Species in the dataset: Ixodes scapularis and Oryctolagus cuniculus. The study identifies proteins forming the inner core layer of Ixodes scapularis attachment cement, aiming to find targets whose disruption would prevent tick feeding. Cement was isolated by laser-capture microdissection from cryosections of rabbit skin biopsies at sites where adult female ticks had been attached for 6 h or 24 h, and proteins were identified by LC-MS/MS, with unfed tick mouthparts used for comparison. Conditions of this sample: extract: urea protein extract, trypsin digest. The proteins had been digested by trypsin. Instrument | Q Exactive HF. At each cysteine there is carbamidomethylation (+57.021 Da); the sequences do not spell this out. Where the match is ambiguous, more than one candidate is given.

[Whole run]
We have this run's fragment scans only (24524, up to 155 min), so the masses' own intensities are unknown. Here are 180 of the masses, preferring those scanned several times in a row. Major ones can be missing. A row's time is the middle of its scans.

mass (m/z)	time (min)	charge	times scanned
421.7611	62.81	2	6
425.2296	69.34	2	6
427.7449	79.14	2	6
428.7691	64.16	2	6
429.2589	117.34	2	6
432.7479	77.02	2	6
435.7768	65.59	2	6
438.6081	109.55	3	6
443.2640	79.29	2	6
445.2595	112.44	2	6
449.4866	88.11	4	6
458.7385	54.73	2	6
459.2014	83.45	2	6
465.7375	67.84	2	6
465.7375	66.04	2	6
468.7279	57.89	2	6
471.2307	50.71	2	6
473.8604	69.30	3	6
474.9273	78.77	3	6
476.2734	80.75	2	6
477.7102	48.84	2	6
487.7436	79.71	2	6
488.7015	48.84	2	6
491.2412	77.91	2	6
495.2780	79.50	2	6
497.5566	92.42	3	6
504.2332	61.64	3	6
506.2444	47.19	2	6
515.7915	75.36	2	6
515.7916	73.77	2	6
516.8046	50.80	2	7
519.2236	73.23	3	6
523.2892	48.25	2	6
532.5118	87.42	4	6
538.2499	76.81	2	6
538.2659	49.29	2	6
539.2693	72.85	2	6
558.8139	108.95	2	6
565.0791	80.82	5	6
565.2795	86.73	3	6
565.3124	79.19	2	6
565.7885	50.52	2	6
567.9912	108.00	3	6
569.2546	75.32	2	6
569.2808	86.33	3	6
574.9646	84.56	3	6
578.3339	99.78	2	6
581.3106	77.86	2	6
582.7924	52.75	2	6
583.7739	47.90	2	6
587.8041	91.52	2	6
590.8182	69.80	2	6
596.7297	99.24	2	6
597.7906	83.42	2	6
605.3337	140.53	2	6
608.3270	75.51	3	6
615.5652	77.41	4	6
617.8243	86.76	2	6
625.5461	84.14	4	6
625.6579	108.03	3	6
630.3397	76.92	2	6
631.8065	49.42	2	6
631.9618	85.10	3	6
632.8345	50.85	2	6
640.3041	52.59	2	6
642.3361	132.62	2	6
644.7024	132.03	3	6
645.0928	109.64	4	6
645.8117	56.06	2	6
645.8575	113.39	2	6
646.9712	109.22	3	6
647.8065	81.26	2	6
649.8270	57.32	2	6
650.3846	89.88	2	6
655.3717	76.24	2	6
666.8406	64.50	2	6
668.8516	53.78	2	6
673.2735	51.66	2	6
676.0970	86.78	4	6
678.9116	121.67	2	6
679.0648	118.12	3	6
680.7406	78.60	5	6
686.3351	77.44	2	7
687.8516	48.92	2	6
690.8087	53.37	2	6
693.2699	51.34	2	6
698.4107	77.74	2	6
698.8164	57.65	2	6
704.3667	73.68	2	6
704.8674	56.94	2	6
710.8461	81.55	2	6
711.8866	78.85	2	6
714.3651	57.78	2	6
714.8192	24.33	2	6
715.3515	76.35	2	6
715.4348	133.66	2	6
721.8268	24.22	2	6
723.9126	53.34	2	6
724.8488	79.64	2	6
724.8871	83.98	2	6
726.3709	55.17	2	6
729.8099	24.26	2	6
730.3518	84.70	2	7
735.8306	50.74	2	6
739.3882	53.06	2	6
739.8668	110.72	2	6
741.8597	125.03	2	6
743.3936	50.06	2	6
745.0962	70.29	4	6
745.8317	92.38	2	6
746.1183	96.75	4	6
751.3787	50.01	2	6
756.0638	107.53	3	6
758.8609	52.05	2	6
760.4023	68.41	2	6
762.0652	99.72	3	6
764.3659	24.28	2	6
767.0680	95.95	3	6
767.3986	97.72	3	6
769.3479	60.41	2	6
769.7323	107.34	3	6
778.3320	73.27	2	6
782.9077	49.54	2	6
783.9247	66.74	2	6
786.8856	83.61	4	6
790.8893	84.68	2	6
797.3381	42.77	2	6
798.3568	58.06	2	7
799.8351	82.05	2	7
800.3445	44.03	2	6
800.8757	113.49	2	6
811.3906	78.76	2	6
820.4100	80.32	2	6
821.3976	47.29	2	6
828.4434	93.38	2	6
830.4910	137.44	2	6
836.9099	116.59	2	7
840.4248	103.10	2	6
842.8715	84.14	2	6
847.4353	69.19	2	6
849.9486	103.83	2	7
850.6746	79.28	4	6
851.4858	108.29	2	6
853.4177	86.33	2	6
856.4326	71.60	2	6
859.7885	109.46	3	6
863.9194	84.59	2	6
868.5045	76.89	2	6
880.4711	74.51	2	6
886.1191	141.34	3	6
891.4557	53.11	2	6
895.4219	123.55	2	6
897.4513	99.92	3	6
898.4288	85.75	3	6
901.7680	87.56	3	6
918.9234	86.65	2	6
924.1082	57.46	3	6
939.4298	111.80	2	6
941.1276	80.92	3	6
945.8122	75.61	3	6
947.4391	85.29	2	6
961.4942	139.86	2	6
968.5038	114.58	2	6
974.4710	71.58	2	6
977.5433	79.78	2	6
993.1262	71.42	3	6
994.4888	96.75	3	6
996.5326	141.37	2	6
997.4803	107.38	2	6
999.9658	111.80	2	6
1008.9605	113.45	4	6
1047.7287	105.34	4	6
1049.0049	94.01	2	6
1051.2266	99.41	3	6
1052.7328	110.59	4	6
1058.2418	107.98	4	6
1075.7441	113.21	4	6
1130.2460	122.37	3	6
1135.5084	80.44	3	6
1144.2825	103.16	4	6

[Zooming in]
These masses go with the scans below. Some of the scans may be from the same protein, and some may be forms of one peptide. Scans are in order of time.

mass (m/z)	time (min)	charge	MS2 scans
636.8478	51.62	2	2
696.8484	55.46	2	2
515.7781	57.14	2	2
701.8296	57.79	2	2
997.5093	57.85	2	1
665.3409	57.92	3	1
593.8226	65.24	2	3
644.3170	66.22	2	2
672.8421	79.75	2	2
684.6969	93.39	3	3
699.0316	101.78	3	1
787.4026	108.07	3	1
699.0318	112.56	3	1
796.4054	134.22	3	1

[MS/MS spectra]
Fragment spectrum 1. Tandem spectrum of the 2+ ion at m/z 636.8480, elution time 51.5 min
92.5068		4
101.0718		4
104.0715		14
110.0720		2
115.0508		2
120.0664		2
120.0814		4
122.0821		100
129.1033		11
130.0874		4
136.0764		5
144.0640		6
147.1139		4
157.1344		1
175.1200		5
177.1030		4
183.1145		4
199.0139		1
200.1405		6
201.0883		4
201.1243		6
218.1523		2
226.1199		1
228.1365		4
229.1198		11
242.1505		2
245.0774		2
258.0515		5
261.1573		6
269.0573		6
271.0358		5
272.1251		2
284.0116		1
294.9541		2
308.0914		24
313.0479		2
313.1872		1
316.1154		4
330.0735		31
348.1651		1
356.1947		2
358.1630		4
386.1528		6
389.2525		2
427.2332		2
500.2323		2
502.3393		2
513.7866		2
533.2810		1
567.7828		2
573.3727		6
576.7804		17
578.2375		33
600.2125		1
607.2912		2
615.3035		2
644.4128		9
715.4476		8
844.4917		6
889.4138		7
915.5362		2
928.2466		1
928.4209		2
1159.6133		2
Best candidate: LDEAEAAALKGGK
Probability: 0.99
Protein: Putative myosin class i heavy chain (A0A4D5S0C3)
Explained peaks: 229.1198 -> b2+, 129.1033 -> y1-H2O+, 644.4128 -> y7+, 715.4476 -> y8+, 573.3727 -> y6+, 844.4917 -> y9+, 261.1573 -> y3+, 201.1243 -> a2+, 358.1630 -> b3+, 147.1139 -> y1+, 130.0874 -> y1-NH3+, 389.2525 -> y4+, 915.5362 -> y10+, 513.7866 -> y11-H2O++, 1159.6133 -> y12+, 502.3393 -> y5+

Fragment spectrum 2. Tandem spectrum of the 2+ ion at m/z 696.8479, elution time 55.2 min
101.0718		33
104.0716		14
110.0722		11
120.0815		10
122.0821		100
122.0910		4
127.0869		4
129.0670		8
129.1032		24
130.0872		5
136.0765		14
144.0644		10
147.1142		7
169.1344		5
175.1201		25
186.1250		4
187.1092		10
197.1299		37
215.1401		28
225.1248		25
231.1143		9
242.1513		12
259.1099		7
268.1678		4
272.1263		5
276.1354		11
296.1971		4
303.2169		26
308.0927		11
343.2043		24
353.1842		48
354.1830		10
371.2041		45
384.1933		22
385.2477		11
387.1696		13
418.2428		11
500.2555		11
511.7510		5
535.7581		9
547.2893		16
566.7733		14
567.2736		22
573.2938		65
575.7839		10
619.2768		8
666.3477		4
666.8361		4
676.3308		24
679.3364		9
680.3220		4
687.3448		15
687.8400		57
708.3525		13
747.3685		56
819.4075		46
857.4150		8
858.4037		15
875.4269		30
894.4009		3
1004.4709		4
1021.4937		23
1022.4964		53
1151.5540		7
Best candidate: ELQFQAEEDRK
Probability: 0.99
Protein: Putative myosin class i heavy chain (A0A4D5S0C3)
Explained peaks: 687.8400 -> precursor-H2O++, 747.3685 -> y6+, 1022.4964 -> y8+, 353.1842 -> b3-H2O+, 101.0718 -> immonium Q, 875.4269 -> y7+, 215.1401 -> a2+, 303.2169 -> y2+, 225.1248 -> b2-H2O+, 129.1032 -> y1-H2O+, 343.2043 -> a3+, 676.3308 -> y5+, 567.2736 -> y9-NH3++, 547.2893 -> y4+, 858.4037 -> y7-NH3+, 566.7733 -> y9-H2O++, 242.1513 -> int LQ, 418.2428 -> y3+, 276.1354 -> int QF, 500.2555 -> b4-H2O+, 575.7839 -> y9++, 120.0815 -> immonium F, 857.4150 -> y7-H2O+, 147.1142 -> y1+, 130.0872 -> y1-NH3+, 511.7510 -> y8++, 1004.4709 -> y8-H2O+
Probable co-eluting peptide: RVDYVADGHGFR (2+, m/z 696.35): 175.1201 -> y1+, 371.2041 -> b3+, 573.2938 -> y5+, 819.4075 -> b7+, 1021.4937 -> y9+

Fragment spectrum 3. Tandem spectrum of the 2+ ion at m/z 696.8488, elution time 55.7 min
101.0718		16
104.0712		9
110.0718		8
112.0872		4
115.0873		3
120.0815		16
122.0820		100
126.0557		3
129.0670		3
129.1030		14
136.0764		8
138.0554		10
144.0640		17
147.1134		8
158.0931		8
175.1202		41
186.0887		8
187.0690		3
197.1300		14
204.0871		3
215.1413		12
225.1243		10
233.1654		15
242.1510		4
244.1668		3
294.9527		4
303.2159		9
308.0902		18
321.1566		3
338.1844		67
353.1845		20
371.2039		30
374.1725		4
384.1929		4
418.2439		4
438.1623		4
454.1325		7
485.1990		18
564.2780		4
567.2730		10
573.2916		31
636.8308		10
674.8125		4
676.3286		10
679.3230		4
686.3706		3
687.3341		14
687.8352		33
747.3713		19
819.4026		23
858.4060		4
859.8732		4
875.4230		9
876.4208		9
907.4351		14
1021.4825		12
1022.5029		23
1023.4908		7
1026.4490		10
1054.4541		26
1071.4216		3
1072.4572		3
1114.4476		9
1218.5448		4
The same precursor as scan 2 and at about the same time. Recurring here: that scan's y1+, y2+, y3+, y5+, y6+, y7+ and y8+.
Best candidate: ELQFQAEEDRK
Probability: 0.99
Protein: Putative myosin class i heavy chain (A0A4D5S0C3)
Explained peaks: 687.8352 -> precursor-H2O++, 1022.5029 -> y8+, 353.1845 -> b3-H2O+, 747.3713 -> y6+, 120.0815 -> immonium F, 101.0718 -> immonium Q, 129.1030 -> y1-H2O+, 215.1413 -> a2+, 676.3286 -> y5+, 225.1243 -> b2-H2O+, 567.2730 -> y9-NH3++, 876.4208 -> y7+ isotope, 875.4230 -> y7+, 303.2159 -> y2+, 147.1134 -> y1+, 418.2439 -> y3+, 112.0872 -> immonium R-NH3, 858.4060 -> y7-NH3+, 1072.4572 -> b9-H2O+

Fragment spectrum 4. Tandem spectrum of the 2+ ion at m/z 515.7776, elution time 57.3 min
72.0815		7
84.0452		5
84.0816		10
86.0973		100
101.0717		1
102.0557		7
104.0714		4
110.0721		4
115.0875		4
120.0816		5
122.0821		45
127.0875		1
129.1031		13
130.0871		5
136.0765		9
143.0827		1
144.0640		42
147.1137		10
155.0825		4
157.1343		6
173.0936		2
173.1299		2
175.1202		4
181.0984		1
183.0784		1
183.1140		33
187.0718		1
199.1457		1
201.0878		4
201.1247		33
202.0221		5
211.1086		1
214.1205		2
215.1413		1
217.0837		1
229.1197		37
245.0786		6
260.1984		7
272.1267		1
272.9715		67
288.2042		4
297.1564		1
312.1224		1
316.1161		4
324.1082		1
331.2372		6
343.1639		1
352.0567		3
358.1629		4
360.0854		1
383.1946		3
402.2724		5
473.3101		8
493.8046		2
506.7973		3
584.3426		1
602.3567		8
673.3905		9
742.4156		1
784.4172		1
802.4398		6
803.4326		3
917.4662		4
Compared with scan 1, the neutral mass is about 242.14 Da lighter. Shared peaks include scan 1's b2+, b3+ and y1+. Shifted by that mass: scan 1's y5+ to 260.1984 (y2+ here), y6+ to 331.2372 (y3+ here), y7+ to 402.2724 (y4+ here), y8+ to 473.3101 (y5+ here), y9+ to 602.3567 (y6+ here).
Best candidate: LDEAEAAALK
Probability: 0.99
Protein: Putative myosin class i heavy chain (A0A4D5S0C3)
Explained peaks: 86.0973 -> immonium L/I, 229.1197 -> b2+, 201.1247 -> a2+, 129.1031 -> y1-H2O+, 84.0816 -> immonium K-NH3, 147.1137 -> y1+, 673.3905 -> y7+, 473.3101 -> y5+, 602.3567 -> y6+, 102.0557 -> immonium E, 260.1984 -> y2+, 802.4398 -> y8+, 245.0786 -> int DE, 331.2372 -> y3+, 402.2724 -> y4+, 84.0452 -> immonium E-H2O, 130.0871 -> y1-NH3+, 115.0875 -> int AA-CO, 358.1629 -> b3+, 917.4662 -> y9+, 316.1161 -> int DEA, 201.0878 -> int EA, 214.1205 -> int AAA, 173.0936 -> int EA-CO, 272.1267 -> int AEA, 143.0827 -> int AA, 217.0837 -> int DE-CO, 584.3426 -> y6-H2O+, 343.1639 -> int AEAA, 183.0784 -> int EA-H2O, 784.4172 -> y8-H2O+, 211.1086 -> b2-H2O+

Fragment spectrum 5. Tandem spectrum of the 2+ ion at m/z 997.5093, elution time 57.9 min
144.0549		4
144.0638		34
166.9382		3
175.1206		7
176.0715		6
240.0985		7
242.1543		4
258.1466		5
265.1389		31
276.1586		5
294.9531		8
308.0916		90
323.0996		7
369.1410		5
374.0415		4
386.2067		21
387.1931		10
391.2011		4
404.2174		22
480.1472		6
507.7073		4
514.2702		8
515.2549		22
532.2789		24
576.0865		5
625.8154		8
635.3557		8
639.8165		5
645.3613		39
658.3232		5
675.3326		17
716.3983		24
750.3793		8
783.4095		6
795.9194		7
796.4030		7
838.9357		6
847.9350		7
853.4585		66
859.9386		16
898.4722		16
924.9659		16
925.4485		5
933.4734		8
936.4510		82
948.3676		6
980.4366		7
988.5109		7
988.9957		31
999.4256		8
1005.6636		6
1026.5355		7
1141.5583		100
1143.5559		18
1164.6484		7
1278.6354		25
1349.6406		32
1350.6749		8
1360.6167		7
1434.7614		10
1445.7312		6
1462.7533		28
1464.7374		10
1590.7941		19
Best candidate: LADELRAEQDHALQQEK
Probability: 0.99
Protein: Putative myosin class i heavy chain (A0A4D5S0C3)
Explained peaks: 1141.5583 -> b10+, 853.4585 -> y7+, 645.3613 -> y5+, 1349.6406 -> b12+, 988.9957 -> precursor-NH3++, 1462.7533 -> b13+, 1278.6354 -> b11+, 716.3983 -> y6+, 532.2789 -> y4+, 515.2549 -> y4-NH3+, 404.2174 -> y3+, 386.2067 -> y3-H2O+, 1590.7941 -> b14+, 675.3326 -> b12++, 898.4722 -> b8+, 859.9386 -> b15++, 387.1931 -> y3-NH3+, 514.2702 -> y4-H2O+, 1026.5355 -> b9+, 795.9194 -> b14++, 988.5109 -> precursor-H2O++, 847.9350 -> y14++, 1445.7312 -> b13-NH3+, 783.4095 -> y13++, 838.9357 -> y14-H2O++, 639.8165 -> b11++, 276.1586 -> y2+, 258.1466 -> y2-H2O+, 242.1543 -> int LQ

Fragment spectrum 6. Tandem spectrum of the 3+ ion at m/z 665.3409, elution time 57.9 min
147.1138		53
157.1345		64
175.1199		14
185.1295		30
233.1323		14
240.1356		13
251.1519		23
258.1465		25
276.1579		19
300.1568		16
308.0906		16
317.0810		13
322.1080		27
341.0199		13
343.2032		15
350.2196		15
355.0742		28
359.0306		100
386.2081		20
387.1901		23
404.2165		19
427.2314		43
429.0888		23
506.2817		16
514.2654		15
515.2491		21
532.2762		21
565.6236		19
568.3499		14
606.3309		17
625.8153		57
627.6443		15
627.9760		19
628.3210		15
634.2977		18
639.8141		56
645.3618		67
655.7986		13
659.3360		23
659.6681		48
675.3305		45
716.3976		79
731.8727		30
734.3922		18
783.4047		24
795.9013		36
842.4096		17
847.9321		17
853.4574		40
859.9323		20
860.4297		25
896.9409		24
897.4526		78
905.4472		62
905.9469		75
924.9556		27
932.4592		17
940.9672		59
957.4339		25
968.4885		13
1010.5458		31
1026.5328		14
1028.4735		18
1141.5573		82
The same neutral mass as scan 5, in a different charge state and at about the same time. Recurring here: scan 5's y2+, y3+, y4+, y5+, y6+, y7+, y13++ and y14++.
Best candidate: LADELRAEQDHALQQEK
Probability: 0.99
Protein: Putative myosin class i heavy chain (A0A4D5S0C3)
Explained peaks: 1141.5573 -> b10+, 716.3976 -> y6+, 905.9469 -> y15++ isotope, 645.3618 -> y5+, 157.1345 -> a2+, 905.4472 -> y15++, 940.9672 -> y16++, 639.8141 -> b11++, 147.1138 -> y1+, 659.6681 -> precursor-NH3+++, 675.3305 -> b12++, 427.2314 -> y7++, 853.4574 -> y7+, 795.9013 -> b14++, 185.1295 -> b2+, 731.8727 -> b13++, 860.4297 -> b15++ isotope, 258.1465 -> y2-H2O+, 783.4047 -> y13++, 896.9409 -> y15-NH3++, 659.3360 -> precursor-H2O+++, 387.1901 -> y3-NH3+, 532.2762 -> y4+, 515.2491 -> y4-NH3+, 386.2081 -> y3-H2O+, 859.9323 -> b15++, 276.1579 -> y2+, 565.6236 -> y14+++, 404.2165 -> y3+, 627.9760 -> y16+++ isotope, 932.4592 -> y16-NH3++, 847.9321 -> y14++, 300.1568 -> b3+, 514.2654 -> y4-H2O+, 627.6443 -> y16+++, 1026.5328 -> b9+, 968.4885 -> y8+

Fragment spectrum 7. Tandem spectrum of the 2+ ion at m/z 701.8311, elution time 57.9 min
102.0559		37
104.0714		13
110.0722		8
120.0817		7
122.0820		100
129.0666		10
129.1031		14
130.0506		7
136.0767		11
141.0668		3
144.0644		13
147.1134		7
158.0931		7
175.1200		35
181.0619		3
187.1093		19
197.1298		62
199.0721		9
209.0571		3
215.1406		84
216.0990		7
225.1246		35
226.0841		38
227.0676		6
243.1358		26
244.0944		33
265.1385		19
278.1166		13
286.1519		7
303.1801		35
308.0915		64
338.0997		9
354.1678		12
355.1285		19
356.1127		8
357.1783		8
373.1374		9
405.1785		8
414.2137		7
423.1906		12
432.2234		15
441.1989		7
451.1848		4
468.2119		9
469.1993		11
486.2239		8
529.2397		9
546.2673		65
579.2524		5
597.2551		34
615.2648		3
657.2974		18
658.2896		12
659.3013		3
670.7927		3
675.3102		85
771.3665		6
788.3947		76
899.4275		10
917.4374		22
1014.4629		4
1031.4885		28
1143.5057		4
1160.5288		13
Best candidate: ELENELENEQR
Probability: 0.99
Protein: Putative myosin class i heavy chain (A0A4D5S0C3)
Explained peaks: 675.3102 -> y5+, 215.1406 -> a2+, 788.3947 -> y6+, 546.2673 -> y4+, 226.0841 -> int EN-H2O, 102.0559 -> a1+, 303.1801 -> y2+, 225.1246 -> b2-H2O+, 175.1200 -> y1+, 597.2551 -> b5-H2O+, 244.0944 -> int EN, 1031.4885 -> y8+, 243.1358 -> b2+, 917.4374 -> y7+, 355.1285 -> int ENE-H2O, 657.2974 -> y5-H2O+, 432.2234 -> y3+, 1160.5288 -> y9+, 354.1678 -> b3-H2O+, 658.2896 -> y5-NH3+, 469.1993 -> b4-NH3+, 899.4275 -> y7-H2O+, 529.2397 -> y4-NH3+, 373.1374 -> int ENE, 468.2119 -> b4-H2O+, 357.1783 -> int LEN, 486.2239 -> b4+, 286.1519 -> y2-NH3+, 216.0990 -> int EN-CO, 414.2137 -> y3-H2O+, 158.0931 -> y1-NH3+, 771.3665 -> y6-NH3+, 1143.5057 -> y9-NH3+, 1014.4629 -> y8-NH3+, 615.2648 -> b5+

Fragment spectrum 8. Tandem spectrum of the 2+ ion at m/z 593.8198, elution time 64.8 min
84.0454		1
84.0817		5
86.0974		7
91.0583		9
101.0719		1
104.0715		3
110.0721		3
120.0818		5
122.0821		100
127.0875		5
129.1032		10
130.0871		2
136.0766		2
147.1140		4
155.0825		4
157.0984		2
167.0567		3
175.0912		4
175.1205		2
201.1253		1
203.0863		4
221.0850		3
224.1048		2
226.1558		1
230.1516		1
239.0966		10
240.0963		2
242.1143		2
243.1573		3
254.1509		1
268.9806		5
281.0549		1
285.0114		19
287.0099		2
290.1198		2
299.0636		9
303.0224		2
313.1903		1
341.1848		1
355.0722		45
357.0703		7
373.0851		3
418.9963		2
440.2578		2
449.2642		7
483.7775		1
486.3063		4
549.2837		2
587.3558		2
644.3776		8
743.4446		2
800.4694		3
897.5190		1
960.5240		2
Best candidate: AMSPGVGTPLRT
Probability: 0.90
Protein: Putative myosin class i heavy chain (A0A4D5S0C3)
Explained peaks: 644.3776 -> y6+, 449.2642 -> y9++, 86.0974 -> immonium L/I, 486.3063 -> y4+, 175.0912 -> a2+, 203.0863 -> b2+, 800.4694 -> y8+, 440.2578 -> y9-H2O++, 743.4446 -> y7+, 290.1198 -> b3+, 587.3558 -> y5+, 897.5190 -> y9+, 483.7775 -> y10-H2O++

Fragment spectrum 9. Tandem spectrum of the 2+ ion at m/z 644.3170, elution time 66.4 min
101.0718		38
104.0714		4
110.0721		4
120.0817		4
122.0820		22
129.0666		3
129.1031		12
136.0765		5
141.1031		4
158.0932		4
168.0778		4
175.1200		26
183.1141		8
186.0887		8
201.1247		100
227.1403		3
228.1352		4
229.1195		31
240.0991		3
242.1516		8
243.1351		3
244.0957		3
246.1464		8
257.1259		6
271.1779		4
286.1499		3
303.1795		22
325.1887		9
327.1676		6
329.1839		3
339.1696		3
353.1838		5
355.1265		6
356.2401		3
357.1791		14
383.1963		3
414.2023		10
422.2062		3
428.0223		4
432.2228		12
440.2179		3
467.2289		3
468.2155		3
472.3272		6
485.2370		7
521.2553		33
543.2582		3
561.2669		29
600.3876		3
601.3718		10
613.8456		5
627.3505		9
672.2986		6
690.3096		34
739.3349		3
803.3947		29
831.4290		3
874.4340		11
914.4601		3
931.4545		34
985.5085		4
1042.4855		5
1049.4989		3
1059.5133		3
Best candidate: DLQGALEEEQR
Probability: 0.99
Protein: Putative myosin class i heavy chain (A0A4D5S0C3)
Explained peaks: 201.1247 -> a2+, 101.0718 -> immonium Q, 690.3096 -> y5+, 931.4545 -> y8+, 521.2553 -> y9-H2O++, 229.1195 -> b2+, 803.3947 -> y6+, 561.2669 -> y4+, 175.1200 -> y1+, 303.1795 -> y2+, 357.1791 -> b3+, 432.2228 -> y3+, 874.4340 -> y7+, 414.2023 -> b4+, 242.1516 -> int LQ, 186.0887 -> int QG, 485.2370 -> b5+, 672.2986 -> y5-H2O+, 257.1259 -> int QGA, 1042.4855 -> y9-NH3+, 158.0932 -> y1-NH3+, 468.2155 -> b5-NH3+, 339.1696 -> b3-H2O+, 1059.5133 -> y9+, 243.1351 -> int LE, 329.1839 -> a3+, 129.0666 -> int GA, 543.2582 -> y4-H2O+, 286.1499 -> y2-NH3+, 467.2289 -> b5-H2O+

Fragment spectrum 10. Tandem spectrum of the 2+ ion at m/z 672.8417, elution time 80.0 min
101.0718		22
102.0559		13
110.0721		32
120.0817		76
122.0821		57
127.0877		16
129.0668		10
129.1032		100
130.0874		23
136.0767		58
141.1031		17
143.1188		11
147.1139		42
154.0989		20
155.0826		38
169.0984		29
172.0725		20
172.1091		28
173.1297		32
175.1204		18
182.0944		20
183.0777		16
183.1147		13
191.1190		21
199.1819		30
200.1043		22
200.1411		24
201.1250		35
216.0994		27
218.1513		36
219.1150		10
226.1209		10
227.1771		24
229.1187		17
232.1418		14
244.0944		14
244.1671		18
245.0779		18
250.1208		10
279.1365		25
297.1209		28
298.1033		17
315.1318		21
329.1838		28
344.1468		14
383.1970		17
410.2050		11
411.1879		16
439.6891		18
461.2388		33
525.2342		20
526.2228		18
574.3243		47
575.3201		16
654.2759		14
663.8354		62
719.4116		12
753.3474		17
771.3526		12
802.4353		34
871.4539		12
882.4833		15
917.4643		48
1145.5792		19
Best candidate: QADLDEVLNEAK
Probability: 0.99
Protein: Putative myosin class i heavy chain (A0A4D5S0C3)
Explained peaks: 129.1032 -> y1-H2O+, 663.8354 -> precursor-H2O++, 917.4643 -> y8+, 574.3243 -> y5+, 147.1139 -> y1+, 218.1513 -> y2+, 201.1250 -> y2-NH3+, 802.4353 -> y7+, 461.2388 -> y4+, 297.1209 -> b3-H2O+, 172.1091 -> a2+, 329.1838 -> y3-H2O+, 216.0994 -> int NE-CO, 200.1411 -> y2-H2O+, 130.0874 -> y1-NH3+, 200.1043 -> b2+, 101.0718 -> a1+, 315.1318 -> b3+, 525.2342 -> b5-H2O+, 182.0944 -> b2-H2O+, 1145.5792 -> y10+, 526.2228 -> b5-NH3+, 245.0779 -> int DE, 753.3474 -> b7-H2O+, 229.1187 -> int DL, 298.1033 -> b3-NH3+, 411.1879 -> b4-NH3+, 183.0777 -> b2-NH3+, 654.2759 -> b6-H2O+, 244.0944 -> int NE, 344.1468 -> int DLD, 102.0559 -> immonium E, 771.3526 -> b7+, 410.2050 -> b4-H2O+

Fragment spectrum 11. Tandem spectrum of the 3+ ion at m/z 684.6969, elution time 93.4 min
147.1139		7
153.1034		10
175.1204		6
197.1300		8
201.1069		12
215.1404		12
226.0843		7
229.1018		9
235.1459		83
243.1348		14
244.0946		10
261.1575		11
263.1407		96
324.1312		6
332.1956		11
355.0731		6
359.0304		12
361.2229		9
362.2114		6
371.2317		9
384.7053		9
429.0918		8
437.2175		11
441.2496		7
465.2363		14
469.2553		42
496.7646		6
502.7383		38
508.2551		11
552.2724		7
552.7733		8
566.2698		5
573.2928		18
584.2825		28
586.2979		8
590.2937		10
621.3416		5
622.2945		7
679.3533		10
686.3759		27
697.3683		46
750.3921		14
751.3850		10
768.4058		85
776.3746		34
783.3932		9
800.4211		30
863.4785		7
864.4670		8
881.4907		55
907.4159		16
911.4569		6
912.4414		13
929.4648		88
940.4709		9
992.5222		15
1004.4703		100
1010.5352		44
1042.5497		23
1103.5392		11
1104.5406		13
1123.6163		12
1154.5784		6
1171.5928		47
Best candidate: KLESDINELEIALDHANK
Probability: 0.99
Protein: Putative myosin class i heavy chain (A0A4D5S0C3)
Explained peaks: 929.4648 -> b8+, 768.4058 -> y7+, 881.4907 -> y8+, 1171.5928 -> b10+, 697.3683 -> y6+, 1010.5352 -> y9+, 469.2553 -> y4+, 800.4211 -> b7+, 584.2825 -> y5+, 686.3759 -> b6+, 1042.5497 -> b9+, 573.2928 -> b5+, 992.5222 -> y9-H2O+, 465.2363 -> b8++, 750.3921 -> y7-H2O+, 243.1348 -> int LE, 912.4414 -> b8-NH3+, 1123.6163 -> y10+, 215.1404 -> int LE-CO, 332.1956 -> y3+, 261.1575 -> y2+, 437.2175 -> int ALDH, 679.3533 -> y6-H2O+, 244.0946 -> int NE, 751.3850 -> y7-NH3+, 384.7053 -> y7++, 371.2317 -> b3+, 783.3932 -> b7-NH3+, 586.2979 -> b10++, 864.4670 -> y8-NH3+, 441.2496 -> y8++, 863.4785 -> y8-H2O+, 147.1139 -> y1+, 226.0843 -> int NE-H2O, 911.4569 -> b8-H2O+, 324.1312 -> int DHA, 496.7646 -> y9-H2O++, 566.2698 -> y5-H2O+
Probable co-eluting peptide: YVVPMWNDVSR (2+, m/z 683.34): 175.1204 -> y1+, 263.1407 -> b2+, 361.2229 -> y3+, 362.2114 -> b3+, 590.2937 -> y5+, 776.3746 -> y6+, 907.4159 -> y7+, 1004.4703 -> y8+, 1103.5392 -> y9+

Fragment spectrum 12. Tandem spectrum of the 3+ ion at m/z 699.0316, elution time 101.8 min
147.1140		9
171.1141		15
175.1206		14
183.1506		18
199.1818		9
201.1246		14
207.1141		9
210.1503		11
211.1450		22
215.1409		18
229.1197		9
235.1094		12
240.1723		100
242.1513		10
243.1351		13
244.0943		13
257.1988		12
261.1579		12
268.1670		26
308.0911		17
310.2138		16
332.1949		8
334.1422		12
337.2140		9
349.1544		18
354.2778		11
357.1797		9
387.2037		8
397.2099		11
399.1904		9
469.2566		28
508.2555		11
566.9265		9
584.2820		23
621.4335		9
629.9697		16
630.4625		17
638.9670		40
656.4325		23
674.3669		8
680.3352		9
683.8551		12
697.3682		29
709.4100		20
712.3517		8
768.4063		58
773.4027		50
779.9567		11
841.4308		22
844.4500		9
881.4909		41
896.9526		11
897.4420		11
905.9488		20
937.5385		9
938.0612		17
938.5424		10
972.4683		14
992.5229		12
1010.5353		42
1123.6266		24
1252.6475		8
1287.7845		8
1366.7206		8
Compared with scan 11, this peptide measures about 43.00 Da heavier. Recurring here: that scan's y3+, y4+, y5+, y6+, y7+, y8+, y9+ and y10+. Moved by the same mass: that scan's b8+ to 972.4683.
Best candidate: (carb)-KLESDINELEIALDHANK
Probability: 0.80
Runners-up: K(carb)LESDINELEIALDHANK - 0.10
Protein: Putative myosin class i heavy chain (A0A4D5S0C3)
Explained peaks for the first candidate: 768.4063 -> y7+, 1010.5353 -> y9+, 881.4909 -> y8+, 697.3682 -> y6+, 469.2566 -> y4+, 268.1670 -> b2-NH3+, 1123.6266 -> y10+, 584.2820 -> y5+, 841.4308 -> y15++, 905.9488 -> y16++, 215.1409 -> int LE-CO, 201.1246 -> int DI-CO, 972.4683 -> b8+, 244.0943 -> int NE, 243.1351 -> int LE, 261.1579 -> y2+, 257.1988 -> a2+, 992.5229 -> y9-H2O+, 683.8551 -> y12++, 397.2099 -> b3-NH3+, 896.9526 -> y16-H2O++, 897.4420 -> y16-NH3++, 147.1140 -> y1+, 680.3352 -> y6-NH3+, 357.1797 -> int INE, 229.1197 -> int DI, 712.3517 -> b6-NH3+, 1252.6475 -> y11+, 1366.7206 -> y12+, 332.1949 -> y3+

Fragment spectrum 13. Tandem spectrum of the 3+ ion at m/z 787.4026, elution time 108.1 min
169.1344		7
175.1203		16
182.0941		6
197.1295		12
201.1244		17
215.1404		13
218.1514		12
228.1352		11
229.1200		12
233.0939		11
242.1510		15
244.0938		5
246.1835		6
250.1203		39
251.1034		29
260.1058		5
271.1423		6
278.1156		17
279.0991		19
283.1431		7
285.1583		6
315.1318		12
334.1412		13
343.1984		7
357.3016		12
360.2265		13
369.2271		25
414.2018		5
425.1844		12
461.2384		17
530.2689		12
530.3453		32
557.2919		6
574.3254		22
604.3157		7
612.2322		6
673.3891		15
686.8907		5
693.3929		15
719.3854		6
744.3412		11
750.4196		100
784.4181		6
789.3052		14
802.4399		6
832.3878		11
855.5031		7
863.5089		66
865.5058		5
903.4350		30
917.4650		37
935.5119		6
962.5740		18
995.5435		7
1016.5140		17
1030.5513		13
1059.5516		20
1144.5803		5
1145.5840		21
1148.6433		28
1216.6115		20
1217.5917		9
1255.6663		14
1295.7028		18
Against scan 10, this peptide measures about 1015.52 Da heavier. The peaks in common include scan 10's y2+, y4+, y5+, y7+, y8+ and y10+.
Best candidate: KLEGEM(ox)QALQADLDEVLNEAK
Probability: 0.99
Protein: Putative myosin class i heavy chain (A0A4D5S0C3)
Explained peaks: 917.4650 -> y8+, 903.4350 -> b8+, 574.3254 -> y5+, 1145.5840 -> y10+, 1216.6115 -> y11+, 461.2384 -> y4+, 201.1244 -> y2-NH3+, 1016.5140 -> b9+, 673.3891 -> y6+, 1030.5513 -> y9+, 315.1318 -> int QAD, 218.1514 -> y2+, 832.3878 -> b7+, 802.4399 -> y7+, 557.2919 -> b5+, 784.4181 -> y7-H2O+, 1144.5803 -> b10+

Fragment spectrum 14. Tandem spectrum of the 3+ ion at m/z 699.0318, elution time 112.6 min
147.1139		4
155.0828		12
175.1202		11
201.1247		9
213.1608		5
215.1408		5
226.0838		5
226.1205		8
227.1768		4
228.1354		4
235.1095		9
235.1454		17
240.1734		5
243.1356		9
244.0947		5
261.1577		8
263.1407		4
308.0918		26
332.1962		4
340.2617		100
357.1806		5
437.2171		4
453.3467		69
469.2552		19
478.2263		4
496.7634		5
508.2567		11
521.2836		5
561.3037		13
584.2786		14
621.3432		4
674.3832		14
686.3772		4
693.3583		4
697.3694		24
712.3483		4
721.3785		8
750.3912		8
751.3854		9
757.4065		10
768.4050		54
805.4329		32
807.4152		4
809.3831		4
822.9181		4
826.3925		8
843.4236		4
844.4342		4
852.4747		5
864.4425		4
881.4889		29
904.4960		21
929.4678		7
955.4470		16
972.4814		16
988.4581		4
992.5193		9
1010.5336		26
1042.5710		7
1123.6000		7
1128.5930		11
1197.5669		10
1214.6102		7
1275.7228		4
Against scan 11, the neutral mass is about 43.00 Da heavier. The peaks in common include that scan's y2+, y3+, y4+, y5+, y6+, y7+, y8+ and y9+. Shifted by that mass: scan 11's b7+ to 843.4236, b8+ to 972.4814, b10+ to 1214.6102.
Best candidate: (carb)-KLESDINELEIALDHANK
Probability: 0.85
Protein: Putative myosin class i heavy chain (A0A4D5S0C3)
Explained peaks: 768.4050 -> y7+, 881.4889 -> y8+, 1010.5336 -> y9+, 697.3694 -> y6+, 469.2552 -> y4+, 972.4814 -> b8+, 955.4470 -> b8-NH3+, 584.2786 -> y5+, 1197.5669 -> b10-NH3+, 751.3854 -> y7-NH3+, 992.5193 -> y9-H2O+, 826.3925 -> b7-NH3+, 750.3912 -> y7-H2O+, 261.1577 -> y2+, 1214.6102 -> b10+, 496.7634 -> y9-H2O++, 357.1806 -> int INE, 437.2171 -> int ALDH, 478.2263 -> b8-NH3++, 693.3583 -> precursor-NH3+++, 332.1962 -> y3+, 147.1139 -> y1+, 712.3483 -> b6-NH3+, 844.4342 -> b7+ isotope, 843.4236 -> b7+

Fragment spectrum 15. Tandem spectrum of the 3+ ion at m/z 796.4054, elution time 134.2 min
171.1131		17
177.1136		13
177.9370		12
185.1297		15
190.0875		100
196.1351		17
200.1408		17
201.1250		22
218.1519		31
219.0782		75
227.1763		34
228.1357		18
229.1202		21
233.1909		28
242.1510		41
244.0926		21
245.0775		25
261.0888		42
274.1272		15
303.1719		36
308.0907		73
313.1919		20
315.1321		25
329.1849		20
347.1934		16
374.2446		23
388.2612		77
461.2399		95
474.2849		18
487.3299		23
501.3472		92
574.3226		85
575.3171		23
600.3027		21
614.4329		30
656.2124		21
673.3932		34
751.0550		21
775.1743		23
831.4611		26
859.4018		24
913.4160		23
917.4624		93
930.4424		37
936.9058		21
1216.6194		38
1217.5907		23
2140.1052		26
Best candidate: (carb)-KLEGEMQALQADLDEVLNEAK
Probability: 0.50
Runners-up: K(carb)LEGEMQALQADLDEVLNEAK - 0.40
Protein: Putative myosin class i heavy chain (A0A4D5S0C3)
Explained peaks for the first candidate: 461.2399 -> y4+, 917.4624 -> y8+, 574.3226 -> y5+, 1216.6194 -> y11+, 930.4424 -> b8+, 673.3932 -> y6+, 218.1519 -> y2+, 315.1321 -> int QAD, 859.4018 -> b7+, 913.4160 -> b8-NH3+, 201.1250 -> y2-NH3+, 600.3027 -> b5+, 329.1849 -> y3-H2O+, 313.1919 -> int QAL, 200.1408 -> y2-H2O+, 347.1934 -> y3+

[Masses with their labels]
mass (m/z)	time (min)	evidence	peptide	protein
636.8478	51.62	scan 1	LDEAEAAALKGGK	Putative myosin class i heavy chain (A0A4D5S0C3)
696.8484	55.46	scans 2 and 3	ELQFQAEEDRK	Putative myosin class i heavy chain (A0A4D5S0C3)
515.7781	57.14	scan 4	LDEAEAAALK	Putative myosin class i heavy chain (A0A4D5S0C3)
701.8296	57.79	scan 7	ELENELENEQR	Putative myosin class i heavy chain (A0A4D5S0C3)
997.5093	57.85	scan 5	LADELRAEQDHALQQEK	Putative myosin class i heavy chain (A0A4D5S0C3)
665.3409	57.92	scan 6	LADELRAEQDHALQQEK	Putative myosin class i heavy chain (A0A4D5S0C3)
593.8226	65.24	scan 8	AMSPGVGTPLRT	Putative myosin class i heavy chain (A0A4D5S0C3)
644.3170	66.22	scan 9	DLQGALEEEQR	Putative myosin class i heavy chain (A0A4D5S0C3)
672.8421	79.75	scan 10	QADLDEVLNEAK	Putative myosin class i heavy chain (A0A4D5S0C3)
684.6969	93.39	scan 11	KLESDINELEIALDHANK	Putative myosin class i heavy chain (A0A4D5S0C3)
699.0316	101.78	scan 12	(carb)-KLESDINELEIALDHANK (site uncertain)	Putative myosin class i heavy chain (A0A4D5S0C3)
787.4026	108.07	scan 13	KLEGEM(ox)QALQADLDEVLNEAK	Putative myosin class i heavy chain (A0A4D5S0C3)
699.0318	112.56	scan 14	(carb)-KLESDINELEIALDHANK	Putative myosin class i heavy chain (A0A4D5S0C3)
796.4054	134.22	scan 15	(carb)-KLEGEMQALQADLDEVLNEAK (site uncertain)	Putative myosin class i heavy chain (A0A4D5S0C3)

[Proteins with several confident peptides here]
- Scans 1, 2, 3, 4, 5, 6, 7, 8, 9, 10, 11, 12, 13, 14 and 15: 10 peptides of Putative myosin class i heavy chain (A0A4D5S0C3). These scans cover residues 1612-1629, 1647-1657, 1724-1744, 1760-1776, 1792-1804, 1816-1826, 1844-1854 and 1928-1939 of its 1939 residues.